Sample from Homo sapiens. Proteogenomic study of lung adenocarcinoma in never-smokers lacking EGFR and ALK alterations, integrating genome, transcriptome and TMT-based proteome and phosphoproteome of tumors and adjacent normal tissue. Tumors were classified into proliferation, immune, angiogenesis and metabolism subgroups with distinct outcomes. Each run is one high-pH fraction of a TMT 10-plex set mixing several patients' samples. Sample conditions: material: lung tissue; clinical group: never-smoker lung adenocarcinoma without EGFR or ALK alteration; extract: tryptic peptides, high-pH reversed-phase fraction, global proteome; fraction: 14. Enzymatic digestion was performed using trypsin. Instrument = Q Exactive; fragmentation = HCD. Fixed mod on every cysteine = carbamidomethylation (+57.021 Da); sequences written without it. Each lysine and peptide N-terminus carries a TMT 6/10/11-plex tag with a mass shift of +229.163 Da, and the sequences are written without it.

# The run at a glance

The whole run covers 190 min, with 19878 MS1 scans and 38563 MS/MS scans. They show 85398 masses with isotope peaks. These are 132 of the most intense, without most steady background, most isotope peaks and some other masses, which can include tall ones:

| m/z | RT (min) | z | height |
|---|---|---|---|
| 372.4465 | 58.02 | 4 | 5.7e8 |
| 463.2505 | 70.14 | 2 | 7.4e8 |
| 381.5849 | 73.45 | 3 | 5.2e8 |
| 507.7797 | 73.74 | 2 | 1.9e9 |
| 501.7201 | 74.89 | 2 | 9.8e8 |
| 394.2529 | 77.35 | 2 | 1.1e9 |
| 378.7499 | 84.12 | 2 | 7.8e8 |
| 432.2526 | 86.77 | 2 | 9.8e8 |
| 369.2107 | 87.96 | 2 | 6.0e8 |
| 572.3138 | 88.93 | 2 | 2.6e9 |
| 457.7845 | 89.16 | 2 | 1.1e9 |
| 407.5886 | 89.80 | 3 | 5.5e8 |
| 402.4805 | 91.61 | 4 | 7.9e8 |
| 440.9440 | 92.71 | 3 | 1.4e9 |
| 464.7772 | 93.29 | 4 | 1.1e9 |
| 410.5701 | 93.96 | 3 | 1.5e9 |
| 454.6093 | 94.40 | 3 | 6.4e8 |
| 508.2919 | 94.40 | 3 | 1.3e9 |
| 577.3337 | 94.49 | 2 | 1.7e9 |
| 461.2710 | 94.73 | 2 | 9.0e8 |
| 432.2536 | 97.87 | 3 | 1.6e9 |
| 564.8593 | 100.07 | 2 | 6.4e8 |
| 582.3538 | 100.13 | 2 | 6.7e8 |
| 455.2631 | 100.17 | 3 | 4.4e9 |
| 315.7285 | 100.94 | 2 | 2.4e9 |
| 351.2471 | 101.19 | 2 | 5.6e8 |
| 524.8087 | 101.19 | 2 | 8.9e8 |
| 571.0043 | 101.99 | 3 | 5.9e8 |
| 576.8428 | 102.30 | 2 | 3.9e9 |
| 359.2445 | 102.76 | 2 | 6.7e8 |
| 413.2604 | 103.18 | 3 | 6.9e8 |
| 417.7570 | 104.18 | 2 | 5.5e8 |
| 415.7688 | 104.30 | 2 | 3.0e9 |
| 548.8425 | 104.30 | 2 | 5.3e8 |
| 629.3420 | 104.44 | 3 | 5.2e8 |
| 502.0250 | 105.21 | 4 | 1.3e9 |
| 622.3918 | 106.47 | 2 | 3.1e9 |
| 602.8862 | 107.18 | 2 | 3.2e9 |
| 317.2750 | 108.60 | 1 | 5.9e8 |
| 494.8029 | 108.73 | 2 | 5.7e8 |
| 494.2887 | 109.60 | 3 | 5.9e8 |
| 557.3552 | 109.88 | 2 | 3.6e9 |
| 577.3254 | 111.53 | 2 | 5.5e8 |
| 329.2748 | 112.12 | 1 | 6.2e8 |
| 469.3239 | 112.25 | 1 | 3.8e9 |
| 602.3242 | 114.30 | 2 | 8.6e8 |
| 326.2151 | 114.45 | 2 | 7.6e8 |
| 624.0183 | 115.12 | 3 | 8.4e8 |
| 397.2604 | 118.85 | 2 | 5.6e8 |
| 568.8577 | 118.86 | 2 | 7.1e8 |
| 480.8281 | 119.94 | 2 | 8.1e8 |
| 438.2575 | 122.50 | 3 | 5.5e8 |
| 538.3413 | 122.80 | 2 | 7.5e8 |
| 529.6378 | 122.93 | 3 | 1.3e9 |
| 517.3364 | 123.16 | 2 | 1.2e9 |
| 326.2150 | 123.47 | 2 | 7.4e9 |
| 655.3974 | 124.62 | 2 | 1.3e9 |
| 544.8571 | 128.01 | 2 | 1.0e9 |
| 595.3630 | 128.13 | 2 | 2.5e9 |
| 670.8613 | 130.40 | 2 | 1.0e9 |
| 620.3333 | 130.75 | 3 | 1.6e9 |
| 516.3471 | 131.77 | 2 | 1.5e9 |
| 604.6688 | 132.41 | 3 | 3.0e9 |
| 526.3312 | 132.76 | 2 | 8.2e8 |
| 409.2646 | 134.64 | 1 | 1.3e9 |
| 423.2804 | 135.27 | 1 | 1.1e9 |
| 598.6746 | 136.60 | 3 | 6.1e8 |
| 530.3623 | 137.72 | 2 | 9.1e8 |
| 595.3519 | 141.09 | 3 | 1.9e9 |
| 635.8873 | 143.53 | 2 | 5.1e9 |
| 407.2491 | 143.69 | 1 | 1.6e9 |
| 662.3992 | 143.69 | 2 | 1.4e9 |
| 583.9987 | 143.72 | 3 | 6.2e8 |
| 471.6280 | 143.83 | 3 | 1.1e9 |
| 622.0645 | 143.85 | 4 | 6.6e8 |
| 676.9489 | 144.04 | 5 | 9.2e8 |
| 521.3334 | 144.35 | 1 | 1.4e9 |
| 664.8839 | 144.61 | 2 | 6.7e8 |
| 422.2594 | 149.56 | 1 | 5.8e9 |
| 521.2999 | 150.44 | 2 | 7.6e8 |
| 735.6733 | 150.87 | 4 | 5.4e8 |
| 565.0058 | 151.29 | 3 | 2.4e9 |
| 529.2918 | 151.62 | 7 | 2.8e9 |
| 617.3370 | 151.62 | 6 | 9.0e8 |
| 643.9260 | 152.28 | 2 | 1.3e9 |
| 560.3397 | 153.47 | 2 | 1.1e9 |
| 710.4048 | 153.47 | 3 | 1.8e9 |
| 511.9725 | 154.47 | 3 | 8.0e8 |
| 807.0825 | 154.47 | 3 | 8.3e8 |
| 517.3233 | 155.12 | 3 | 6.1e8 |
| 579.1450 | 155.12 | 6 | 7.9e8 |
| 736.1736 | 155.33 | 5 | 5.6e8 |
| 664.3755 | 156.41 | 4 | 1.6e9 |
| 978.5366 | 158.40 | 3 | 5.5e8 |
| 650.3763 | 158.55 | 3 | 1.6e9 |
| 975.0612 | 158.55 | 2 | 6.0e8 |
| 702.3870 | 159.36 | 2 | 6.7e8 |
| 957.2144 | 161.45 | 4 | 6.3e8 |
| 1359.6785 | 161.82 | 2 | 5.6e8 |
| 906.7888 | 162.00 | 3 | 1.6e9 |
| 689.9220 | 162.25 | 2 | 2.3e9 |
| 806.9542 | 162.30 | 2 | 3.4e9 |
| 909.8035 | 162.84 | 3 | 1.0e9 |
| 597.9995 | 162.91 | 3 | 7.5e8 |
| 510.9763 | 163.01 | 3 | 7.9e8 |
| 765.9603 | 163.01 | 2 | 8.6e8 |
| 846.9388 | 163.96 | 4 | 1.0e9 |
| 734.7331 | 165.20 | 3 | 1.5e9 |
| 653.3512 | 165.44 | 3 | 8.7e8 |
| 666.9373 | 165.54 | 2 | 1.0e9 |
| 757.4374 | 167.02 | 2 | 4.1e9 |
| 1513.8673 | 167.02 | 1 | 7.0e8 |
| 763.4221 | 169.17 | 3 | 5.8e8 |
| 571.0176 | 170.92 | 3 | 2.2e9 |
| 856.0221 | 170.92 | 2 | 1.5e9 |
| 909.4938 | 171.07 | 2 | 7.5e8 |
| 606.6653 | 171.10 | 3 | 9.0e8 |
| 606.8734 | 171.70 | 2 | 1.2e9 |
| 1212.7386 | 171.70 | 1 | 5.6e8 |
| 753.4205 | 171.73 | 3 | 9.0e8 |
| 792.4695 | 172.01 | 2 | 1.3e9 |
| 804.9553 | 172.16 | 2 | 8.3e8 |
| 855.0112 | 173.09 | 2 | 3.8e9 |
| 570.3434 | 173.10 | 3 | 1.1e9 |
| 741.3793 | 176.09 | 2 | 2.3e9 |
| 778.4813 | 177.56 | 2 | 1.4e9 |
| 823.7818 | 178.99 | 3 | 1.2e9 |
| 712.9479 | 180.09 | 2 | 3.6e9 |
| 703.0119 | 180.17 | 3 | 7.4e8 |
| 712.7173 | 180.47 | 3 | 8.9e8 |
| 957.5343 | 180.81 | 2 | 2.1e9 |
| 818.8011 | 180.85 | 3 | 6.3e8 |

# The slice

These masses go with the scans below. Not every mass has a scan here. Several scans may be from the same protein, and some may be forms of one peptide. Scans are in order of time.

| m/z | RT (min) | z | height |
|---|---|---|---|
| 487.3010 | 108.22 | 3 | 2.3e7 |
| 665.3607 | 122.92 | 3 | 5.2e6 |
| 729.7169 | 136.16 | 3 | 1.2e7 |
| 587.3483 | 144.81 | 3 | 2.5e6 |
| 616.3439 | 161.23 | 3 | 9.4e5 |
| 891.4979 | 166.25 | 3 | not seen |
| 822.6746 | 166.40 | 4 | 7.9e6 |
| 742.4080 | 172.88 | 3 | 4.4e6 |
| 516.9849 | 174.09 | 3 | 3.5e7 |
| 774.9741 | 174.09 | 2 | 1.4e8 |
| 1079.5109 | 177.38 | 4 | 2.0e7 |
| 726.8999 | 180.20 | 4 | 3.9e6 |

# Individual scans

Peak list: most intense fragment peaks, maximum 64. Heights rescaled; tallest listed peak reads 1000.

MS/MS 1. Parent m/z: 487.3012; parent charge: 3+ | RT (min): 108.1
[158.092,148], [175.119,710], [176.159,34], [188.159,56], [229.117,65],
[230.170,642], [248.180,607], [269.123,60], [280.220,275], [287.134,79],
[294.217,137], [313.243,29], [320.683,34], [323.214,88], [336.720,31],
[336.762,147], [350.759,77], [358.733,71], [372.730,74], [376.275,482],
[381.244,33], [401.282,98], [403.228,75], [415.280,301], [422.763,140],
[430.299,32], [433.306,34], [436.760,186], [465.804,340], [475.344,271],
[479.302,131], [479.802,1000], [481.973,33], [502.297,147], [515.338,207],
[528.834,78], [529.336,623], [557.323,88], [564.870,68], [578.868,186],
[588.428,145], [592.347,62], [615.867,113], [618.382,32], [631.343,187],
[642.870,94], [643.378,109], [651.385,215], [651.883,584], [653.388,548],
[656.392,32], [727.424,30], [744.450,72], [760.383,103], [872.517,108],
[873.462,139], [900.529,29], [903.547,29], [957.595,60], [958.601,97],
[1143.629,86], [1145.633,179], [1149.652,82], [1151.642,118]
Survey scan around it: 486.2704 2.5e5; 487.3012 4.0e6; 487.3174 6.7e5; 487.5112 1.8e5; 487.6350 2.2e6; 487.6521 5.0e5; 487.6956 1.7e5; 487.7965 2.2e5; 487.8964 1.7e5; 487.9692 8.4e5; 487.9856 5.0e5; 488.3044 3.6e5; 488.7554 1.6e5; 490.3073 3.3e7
Match: KIEEVVER
Match probability: 0.99
Annotated peaks:
y(1) 175.119
y(3) 403.228
y(4) 502.297
y(5) 631.343
y(6) 760.383
y(7) 873.462
b(1)++ 294.217
b(2)++ 350.759
b(3)++ 415.280
b(4) 958.601
b(4)++ 479.802
b(5)++ 529.336
b(6)++ 578.868
y(1)-NH3 158.092
y(2)-NH3 287.134
tag ion 230.170

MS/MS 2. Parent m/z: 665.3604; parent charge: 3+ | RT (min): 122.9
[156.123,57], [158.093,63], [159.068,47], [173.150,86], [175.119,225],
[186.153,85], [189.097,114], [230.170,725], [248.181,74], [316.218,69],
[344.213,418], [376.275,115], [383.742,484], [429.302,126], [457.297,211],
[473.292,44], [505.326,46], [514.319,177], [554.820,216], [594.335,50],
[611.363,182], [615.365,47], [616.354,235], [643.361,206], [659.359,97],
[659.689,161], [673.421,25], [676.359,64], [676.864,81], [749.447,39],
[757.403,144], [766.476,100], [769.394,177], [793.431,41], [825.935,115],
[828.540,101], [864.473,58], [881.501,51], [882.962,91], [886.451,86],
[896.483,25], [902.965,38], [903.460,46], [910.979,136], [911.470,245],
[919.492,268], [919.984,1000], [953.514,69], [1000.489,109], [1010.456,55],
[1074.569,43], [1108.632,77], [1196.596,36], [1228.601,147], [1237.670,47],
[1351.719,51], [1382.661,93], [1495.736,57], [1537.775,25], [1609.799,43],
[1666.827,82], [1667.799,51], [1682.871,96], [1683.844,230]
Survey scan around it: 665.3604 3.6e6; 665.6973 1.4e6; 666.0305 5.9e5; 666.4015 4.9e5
Match: NIGENEGGIDKFSR
Match probability: 0.99
Annotated peaks:
y(1) 175.119
y(4) 766.476
y(4)++ 383.742
y(5) 881.501
y(8) 1108.632
y(8)++ 554.820
y(9) 1237.670
y(10) 1351.719
y(10)++ 676.359
y(12) 1537.775
y(12)++ 769.394
y(13)++ 825.935
b(1) 344.213
b(2) 457.297
b(3) 514.319
b(4) 643.361
b(5) 757.403
b(6) 886.451
b(8) 1000.489
b(10) 1228.601
b(11)++ 793.431
y(1)-NH3 158.093
y(4)-NH3 749.447
y(5)-NH3 864.473
a(1) 316.218
a(2) 429.302
a(4) 615.365
prec-H2O+++ 659.359
prec-NH3+++ 659.689
int DK 473.292
tag ion 230.170
y(10)++ isotope 676.864

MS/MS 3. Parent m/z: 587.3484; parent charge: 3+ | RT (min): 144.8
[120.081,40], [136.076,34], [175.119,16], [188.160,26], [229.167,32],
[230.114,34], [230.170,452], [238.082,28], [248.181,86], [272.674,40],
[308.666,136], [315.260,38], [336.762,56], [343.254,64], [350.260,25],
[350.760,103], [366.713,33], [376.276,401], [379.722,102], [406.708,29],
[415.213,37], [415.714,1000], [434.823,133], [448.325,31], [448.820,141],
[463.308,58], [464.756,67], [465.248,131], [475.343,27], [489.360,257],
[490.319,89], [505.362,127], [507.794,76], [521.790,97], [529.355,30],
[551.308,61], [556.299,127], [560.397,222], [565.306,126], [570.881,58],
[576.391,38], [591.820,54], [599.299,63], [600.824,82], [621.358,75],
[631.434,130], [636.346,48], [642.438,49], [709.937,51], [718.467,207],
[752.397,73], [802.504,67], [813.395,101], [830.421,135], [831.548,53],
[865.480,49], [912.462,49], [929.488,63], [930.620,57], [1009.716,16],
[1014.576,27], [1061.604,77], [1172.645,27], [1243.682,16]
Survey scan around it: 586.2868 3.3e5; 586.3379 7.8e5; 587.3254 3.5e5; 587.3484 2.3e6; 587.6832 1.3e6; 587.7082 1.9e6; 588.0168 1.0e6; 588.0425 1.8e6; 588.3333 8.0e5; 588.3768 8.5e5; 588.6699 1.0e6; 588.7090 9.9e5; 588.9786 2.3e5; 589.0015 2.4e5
Match: DRDVDVLSAALK
Match probability: 0.99
Annotated peaks:
y(1) 376.276
y(2) 489.360
y(3) 560.397
y(4) 631.434
y(5) 718.467
y(6) 831.548
y(7) 930.620
b(3)++ 308.666
b(5) 830.421
b(5)++ 415.714
b(6) 929.488
b(6)++ 465.248
b(7)++ 521.790
b(8)++ 565.306
b(9)++ 600.824
b(10)++ 636.346
b(3)-NH3 599.299
b(5)-NH3 813.395
b(5)-H2O++ 406.708
b(6)-NH3 912.462
b(8)-H2O++ 556.299
b(9)-H2O++ 591.820
int SAA 230.114
tag ion 230.170
Another precursor seems to contribute: IKPVLMMNK (3+), giving y(2) 490.319, y(3) 621.358, y(4) 752.397, y(5) 865.480, b(5) 1009.716, y(7) 1061.604

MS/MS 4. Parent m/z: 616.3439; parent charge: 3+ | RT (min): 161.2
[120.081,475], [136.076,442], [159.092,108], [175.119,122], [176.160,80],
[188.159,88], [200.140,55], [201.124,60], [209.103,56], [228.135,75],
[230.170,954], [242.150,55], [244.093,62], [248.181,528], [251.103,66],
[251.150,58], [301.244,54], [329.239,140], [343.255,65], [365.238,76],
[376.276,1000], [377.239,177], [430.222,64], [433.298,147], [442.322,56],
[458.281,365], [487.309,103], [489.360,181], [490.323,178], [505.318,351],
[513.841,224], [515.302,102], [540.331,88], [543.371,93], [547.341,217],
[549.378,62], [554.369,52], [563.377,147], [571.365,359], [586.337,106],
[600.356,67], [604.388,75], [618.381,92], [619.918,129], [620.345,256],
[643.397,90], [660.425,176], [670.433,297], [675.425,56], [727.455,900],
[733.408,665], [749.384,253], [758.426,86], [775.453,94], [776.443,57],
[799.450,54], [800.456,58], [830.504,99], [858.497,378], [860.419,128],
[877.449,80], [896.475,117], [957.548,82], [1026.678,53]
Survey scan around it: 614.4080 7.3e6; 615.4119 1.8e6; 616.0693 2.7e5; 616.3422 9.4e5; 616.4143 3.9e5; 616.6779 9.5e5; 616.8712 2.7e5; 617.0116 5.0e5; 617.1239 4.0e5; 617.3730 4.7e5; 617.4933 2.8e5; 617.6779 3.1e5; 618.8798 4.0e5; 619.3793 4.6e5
Match: not identified

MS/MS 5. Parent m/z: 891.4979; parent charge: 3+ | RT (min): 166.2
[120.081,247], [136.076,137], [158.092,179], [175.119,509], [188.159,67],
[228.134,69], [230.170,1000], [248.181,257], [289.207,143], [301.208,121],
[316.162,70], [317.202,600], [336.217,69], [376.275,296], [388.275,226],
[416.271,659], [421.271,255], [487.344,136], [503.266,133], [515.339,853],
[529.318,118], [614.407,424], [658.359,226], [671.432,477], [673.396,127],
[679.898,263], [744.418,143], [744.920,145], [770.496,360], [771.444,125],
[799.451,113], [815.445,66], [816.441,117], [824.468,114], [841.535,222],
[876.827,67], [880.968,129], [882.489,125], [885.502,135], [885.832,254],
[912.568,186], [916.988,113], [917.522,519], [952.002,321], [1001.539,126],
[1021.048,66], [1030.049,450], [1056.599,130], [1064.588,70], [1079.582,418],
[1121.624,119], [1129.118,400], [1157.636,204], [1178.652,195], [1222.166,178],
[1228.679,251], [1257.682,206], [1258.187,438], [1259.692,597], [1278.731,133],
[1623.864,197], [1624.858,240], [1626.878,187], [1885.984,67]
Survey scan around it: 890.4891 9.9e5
Match: SVVVGVAASGEEIATRPFQLVTGR
Match probability: 0.99
Annotated peaks:
y(1) 175.119
y(6) 673.396
y(8) 917.522
y(12)++ 679.898
y(13)++ 744.418
y(16)++ 880.968
y(18)++ 952.002
y(19)++ 1001.539
y(20)++ 1030.049
y(21)++ 1079.582
y(22)++ 1129.118
y(23)++ 1178.652
b(1) 317.202
b(2) 416.271
b(3) 515.339
b(4) 614.407
b(5) 671.432
b(6) 770.496
b(7) 841.535
b(8) 912.568
b(19)++ 1064.588
y(1)-NH3 158.092
y(3)-NH3 316.162
y(9)-NH3 1056.599
y(10)-NH3 1157.636
y(11)-NH3 1228.679
y(18)-NH3 1885.984
y(20)-H2O++ 1021.048
a(1) 289.207
a(2) 388.275
a(3) 487.344
prec-H2O+++ 885.502
prec-NH3+++ 885.832
int GVA 228.134
imm(F) 120.081
tag ion 230.170
y(13)++ isotope 744.920

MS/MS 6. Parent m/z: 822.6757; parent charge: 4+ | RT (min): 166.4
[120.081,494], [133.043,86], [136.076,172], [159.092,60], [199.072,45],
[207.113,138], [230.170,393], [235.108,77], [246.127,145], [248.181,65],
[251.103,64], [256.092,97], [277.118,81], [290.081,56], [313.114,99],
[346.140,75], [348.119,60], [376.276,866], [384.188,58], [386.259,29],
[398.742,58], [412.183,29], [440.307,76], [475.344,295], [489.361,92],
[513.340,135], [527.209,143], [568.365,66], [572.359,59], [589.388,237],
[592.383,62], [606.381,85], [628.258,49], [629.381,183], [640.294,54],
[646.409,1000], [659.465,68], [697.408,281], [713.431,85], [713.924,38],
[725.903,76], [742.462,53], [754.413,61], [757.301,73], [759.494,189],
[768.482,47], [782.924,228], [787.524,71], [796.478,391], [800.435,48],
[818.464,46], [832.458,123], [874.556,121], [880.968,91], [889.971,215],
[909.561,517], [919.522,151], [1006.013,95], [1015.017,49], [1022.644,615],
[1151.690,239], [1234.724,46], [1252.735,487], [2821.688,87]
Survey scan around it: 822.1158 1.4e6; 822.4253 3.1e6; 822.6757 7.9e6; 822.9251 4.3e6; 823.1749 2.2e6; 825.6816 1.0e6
Match: PIQEVLIEM[+15.9949]TDGGVDYSFECIGNVK
Match probability: 0.90
Annotated peaks:
y(1) 376.276
y(2) 475.344
y(3) 589.388
y(4) 646.409
y(5) 759.494
y(6) 919.522
b(2) 440.307
b(3) 568.365
b(4) 697.408
b(5) 796.478
b(6) 909.561
b(7) 1022.644
b(8) 1151.690
y(3)-NH3 572.359
y(4)-NH3 629.381
y(5)-NH3 742.462
b(9)-CH4SO 1234.724
a(5) 768.482
int SF-CO 207.113
int SF 235.108
int YS 251.103
int FE 277.118
int EC 290.081
imm(F) 120.081
imm(C(cam)) 133.043
imm(Y) 136.076
tag ion 230.170

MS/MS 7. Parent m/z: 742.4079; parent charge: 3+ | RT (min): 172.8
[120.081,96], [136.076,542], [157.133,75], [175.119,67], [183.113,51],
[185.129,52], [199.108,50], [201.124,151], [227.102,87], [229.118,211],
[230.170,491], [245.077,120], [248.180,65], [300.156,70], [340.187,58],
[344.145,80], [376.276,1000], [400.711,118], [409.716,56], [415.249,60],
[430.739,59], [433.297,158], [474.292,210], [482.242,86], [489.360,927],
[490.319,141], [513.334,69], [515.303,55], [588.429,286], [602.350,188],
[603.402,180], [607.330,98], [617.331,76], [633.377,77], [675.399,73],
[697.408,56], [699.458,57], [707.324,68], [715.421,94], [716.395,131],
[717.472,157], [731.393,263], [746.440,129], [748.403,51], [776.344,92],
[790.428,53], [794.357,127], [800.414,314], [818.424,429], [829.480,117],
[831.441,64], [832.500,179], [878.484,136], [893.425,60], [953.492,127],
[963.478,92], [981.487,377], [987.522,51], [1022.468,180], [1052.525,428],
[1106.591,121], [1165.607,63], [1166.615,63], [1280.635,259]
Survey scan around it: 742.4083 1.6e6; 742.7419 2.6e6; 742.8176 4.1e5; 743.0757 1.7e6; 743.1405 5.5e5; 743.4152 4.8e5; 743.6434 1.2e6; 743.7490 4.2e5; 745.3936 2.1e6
Match: PFQESYALDLDEVIK
Match probability: 0.99
Annotated peaks:
y(1) 376.276
y(2) 489.360
y(3) 588.429
y(4) 717.472
y(5) 832.500
b(2) 474.292
b(3) 602.350
b(4) 731.393
b(5) 818.424
b(6) 981.487
b(7) 1052.525
b(8) 1165.607
b(9) 1280.635
y(4)-H2O 699.458
b(5)-H2O 800.414
b(6)-H2O 963.478
a(5) 790.428
a(6) 953.492
int AL-CO 157.133
int AL 185.129
int LD-CO 201.124
int LD 229.118
int DE 245.077
int ALD 300.156
int DLD 344.145
imm(F) 120.081
imm(Y) 136.076
tag ion 230.170
b(8) isotope 1166.615

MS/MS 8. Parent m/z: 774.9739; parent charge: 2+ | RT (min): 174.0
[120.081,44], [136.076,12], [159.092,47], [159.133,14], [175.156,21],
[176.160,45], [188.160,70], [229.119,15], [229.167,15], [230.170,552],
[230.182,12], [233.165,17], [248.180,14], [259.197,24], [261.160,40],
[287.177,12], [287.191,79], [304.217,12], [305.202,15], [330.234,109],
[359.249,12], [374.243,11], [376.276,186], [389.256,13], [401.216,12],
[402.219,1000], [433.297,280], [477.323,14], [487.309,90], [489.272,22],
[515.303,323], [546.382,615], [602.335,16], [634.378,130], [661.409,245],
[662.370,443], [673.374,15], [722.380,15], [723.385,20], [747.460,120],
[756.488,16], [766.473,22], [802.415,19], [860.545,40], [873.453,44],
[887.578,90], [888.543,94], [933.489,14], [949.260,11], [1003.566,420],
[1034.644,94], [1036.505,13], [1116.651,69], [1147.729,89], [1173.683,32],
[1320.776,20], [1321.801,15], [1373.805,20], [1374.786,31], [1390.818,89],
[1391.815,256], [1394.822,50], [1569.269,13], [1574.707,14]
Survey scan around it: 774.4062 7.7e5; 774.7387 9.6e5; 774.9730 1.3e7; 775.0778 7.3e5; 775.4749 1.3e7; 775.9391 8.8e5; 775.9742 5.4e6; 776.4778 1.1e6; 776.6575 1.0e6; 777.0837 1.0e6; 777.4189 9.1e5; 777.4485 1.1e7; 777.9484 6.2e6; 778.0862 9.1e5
Match: GDIFLLDLGK
Match probability: 0.99
Annotated peaks:
y(1) 376.276
y(2) 433.297
y(3) 546.382
y(4) 661.409
y(6) 887.578
y(7) 1034.644
y(8) 1147.729
b(1) 287.191
b(2) 402.219
b(3) 515.303
b(4) 662.370
b(6) 888.543
b(7) 1003.566
b(8) 1116.651
y(1)-NH3 359.249
y(5)-H2O 756.488
a(1) 259.197
a(3) 487.309
a(4) 634.378
a(6) 860.545
int DI 229.119
int IF-CO 233.165
int IF 261.160
int IFL 374.243
int DIFL 489.272
imm(F) 120.081
tag ion 230.170

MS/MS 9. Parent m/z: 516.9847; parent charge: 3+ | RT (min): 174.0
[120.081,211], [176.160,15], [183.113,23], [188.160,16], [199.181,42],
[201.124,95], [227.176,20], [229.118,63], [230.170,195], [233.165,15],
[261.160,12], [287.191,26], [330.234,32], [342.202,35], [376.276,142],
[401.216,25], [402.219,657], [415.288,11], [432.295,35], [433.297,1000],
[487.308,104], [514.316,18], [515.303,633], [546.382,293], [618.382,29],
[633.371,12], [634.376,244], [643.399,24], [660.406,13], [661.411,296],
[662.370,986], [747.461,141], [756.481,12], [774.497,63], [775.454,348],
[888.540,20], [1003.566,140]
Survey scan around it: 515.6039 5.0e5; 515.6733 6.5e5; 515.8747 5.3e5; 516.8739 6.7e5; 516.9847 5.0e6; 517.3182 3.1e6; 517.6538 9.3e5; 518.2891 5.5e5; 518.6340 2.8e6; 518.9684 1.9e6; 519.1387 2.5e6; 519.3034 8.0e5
Same neutral mass as scan 8, at another charge and at about the same time. Recurring here: that scan's b(3), b(4), b(6), b(7), y(1), y(2), y(3) and y(4).
Match: GDIFLLDLGK
Match probability: 0.99
Annotated peaks:
y(1) 376.276
y(2) 433.297
y(3) 546.382
y(4) 661.411
y(5) 774.497
b(1) 287.191
b(2) 402.219
b(3) 515.303
b(4) 662.370
b(5) 775.454
b(6) 888.540
b(7) 1003.566
y(2)-H2O 415.288
y(4)-H2O 643.399
y(5)-H2O 756.481
a(3) 487.308
a(4) 634.376
a(5) 747.461
int LL-CO 199.181
int DI-CO 201.124
int LL 227.176
int DI 229.118
int IF-CO 233.165
int IF 261.160
int LLD 342.202
imm(F) 120.081
tag ion 230.170

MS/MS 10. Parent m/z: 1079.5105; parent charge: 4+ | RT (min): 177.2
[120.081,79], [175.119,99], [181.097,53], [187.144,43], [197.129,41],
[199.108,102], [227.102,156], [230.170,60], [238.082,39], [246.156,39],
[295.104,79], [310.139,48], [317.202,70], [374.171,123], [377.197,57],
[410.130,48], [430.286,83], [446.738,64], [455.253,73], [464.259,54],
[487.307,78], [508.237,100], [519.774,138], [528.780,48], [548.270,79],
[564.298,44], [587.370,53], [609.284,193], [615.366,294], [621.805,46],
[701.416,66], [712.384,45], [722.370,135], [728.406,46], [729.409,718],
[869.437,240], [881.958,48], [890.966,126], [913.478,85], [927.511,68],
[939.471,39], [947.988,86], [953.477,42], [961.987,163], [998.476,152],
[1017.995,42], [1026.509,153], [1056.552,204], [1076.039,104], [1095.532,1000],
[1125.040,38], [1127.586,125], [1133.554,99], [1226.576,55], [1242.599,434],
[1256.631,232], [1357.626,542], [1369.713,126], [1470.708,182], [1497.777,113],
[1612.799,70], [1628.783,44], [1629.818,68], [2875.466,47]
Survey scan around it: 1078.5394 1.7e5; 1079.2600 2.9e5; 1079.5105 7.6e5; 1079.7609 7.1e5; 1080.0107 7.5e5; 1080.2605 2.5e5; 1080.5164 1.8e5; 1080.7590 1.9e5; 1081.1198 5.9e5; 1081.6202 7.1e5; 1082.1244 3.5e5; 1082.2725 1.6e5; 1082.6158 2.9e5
Match: SLGQNPTEAELQDM[+15.9949]INEVDADGNGTIDFPEFLTMMAR
Match probability: 0.99
Annotated peaks:
y(1) 175.119
y(2) 246.156
y(3) 377.197
y(4) 508.237
y(5) 609.284
y(6) 722.370
y(7) 869.437
y(8) 998.476
y(9) 1095.532
y(9)++ 548.270
y(10) 1242.599
y(10)++ 621.805
y(11) 1357.626
y(12) 1470.708
y(14) 1628.783
b(1) 317.202
b(2) 430.286
b(3) 487.307
b(4) 615.366
b(5) 729.409
b(7) 927.511
b(8) 1056.552
b(9) 1127.586
b(10) 1256.631
b(11) 1369.713
b(12) 1497.777
b(13) 1612.799
b(5)-NH3 712.384
a(4) 587.370
a(5) 701.416
int PT-H2O 181.097
int PT 199.108
int PE 227.102
int FPE 374.171
imm(F) 120.081
tag ion 230.170

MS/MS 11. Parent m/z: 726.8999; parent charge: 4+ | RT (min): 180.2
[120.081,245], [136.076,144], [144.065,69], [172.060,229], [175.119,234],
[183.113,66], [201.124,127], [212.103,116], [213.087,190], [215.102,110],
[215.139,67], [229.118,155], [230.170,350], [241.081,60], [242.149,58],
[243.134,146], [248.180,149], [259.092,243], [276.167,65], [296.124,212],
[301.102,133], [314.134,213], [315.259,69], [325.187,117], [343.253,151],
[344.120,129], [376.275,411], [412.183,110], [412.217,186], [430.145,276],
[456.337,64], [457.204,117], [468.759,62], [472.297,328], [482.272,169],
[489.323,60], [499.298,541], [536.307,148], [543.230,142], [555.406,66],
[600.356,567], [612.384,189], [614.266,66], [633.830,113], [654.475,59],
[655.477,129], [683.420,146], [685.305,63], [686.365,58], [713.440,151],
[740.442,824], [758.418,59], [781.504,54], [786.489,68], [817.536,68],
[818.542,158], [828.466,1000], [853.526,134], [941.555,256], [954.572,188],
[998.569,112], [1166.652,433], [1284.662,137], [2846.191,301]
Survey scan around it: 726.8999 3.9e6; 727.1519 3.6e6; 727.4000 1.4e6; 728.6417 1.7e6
Match: LEQLDLGGNDLEVLPDTLGALPNLR
Match probability: 0.99
Annotated peaks:
y(1) 175.119
y(4) 499.298
y(5) 612.384
y(6) 683.420
y(7) 740.442
y(8) 853.526
y(9) 954.572
y(11) 1166.652
b(1) 343.253
b(2) 472.297
b(3) 600.356
b(4) 713.440
b(5) 828.466
b(6) 941.555
b(7) 998.569
b(10) 1284.662
y(4)-NH3 482.272
a(1) 315.259
int LD-CO 201.124
int PN 212.103
int PD 213.087
int TL 215.139
int LD 229.118
int QL 242.149
int LE 243.134
int PDT-H2O 296.124
int PDT 314.134
int LPN 325.187
int GGND 344.120
tag ion 230.170

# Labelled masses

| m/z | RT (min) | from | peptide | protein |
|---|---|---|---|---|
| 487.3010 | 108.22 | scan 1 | KIEEVVER | ALDH1B1 |
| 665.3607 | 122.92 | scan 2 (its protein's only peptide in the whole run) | NIGENEGGIDKFSR | GBE1 (rests on one peptide) |
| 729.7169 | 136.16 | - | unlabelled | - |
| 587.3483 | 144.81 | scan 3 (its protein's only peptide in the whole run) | DRDVDVLSAALK | CCDC51 (rests on one peptide) |
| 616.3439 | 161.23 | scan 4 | unlabelled | - |
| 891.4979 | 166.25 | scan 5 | SVVVGVAASGEEIATRPFQLVTGR | ADH5 |
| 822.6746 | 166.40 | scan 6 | PIQEVLIEM[+15.9949]TDGGVDYSFECIGNVK | ADH5 |
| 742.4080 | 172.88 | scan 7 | PFQESYALDLDEVIK | ALDH1B1 |
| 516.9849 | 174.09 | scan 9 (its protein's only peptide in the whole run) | GDIFLLDLGK | VILL (rests on one peptide) |
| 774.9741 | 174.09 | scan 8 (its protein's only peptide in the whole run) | GDIFLLDLGK | VILL (rests on one peptide) |
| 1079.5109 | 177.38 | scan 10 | SLGQNPTEAELQDM[+15.9949]INEVDADGNGTIDFPEFLTMMAR | CALM1 |
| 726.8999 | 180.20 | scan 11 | LEQLDLGGNDLEVLPDTLGALPNLR | SCRIB |

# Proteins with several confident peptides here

- Scans 1 and 7: 2 peptides of Aldehyde dehydrogenase X, mitochondrial (ALDH1B1, P30837). These scans cover residues 130-144 and 429-436 of its 517 residues.
- Scans 5 and 6: 2 peptides of Alcohol dehydrogenase class-3 (ADH5, P11766). These scans cover residues 249-273 and 289-312 of its 374 residues.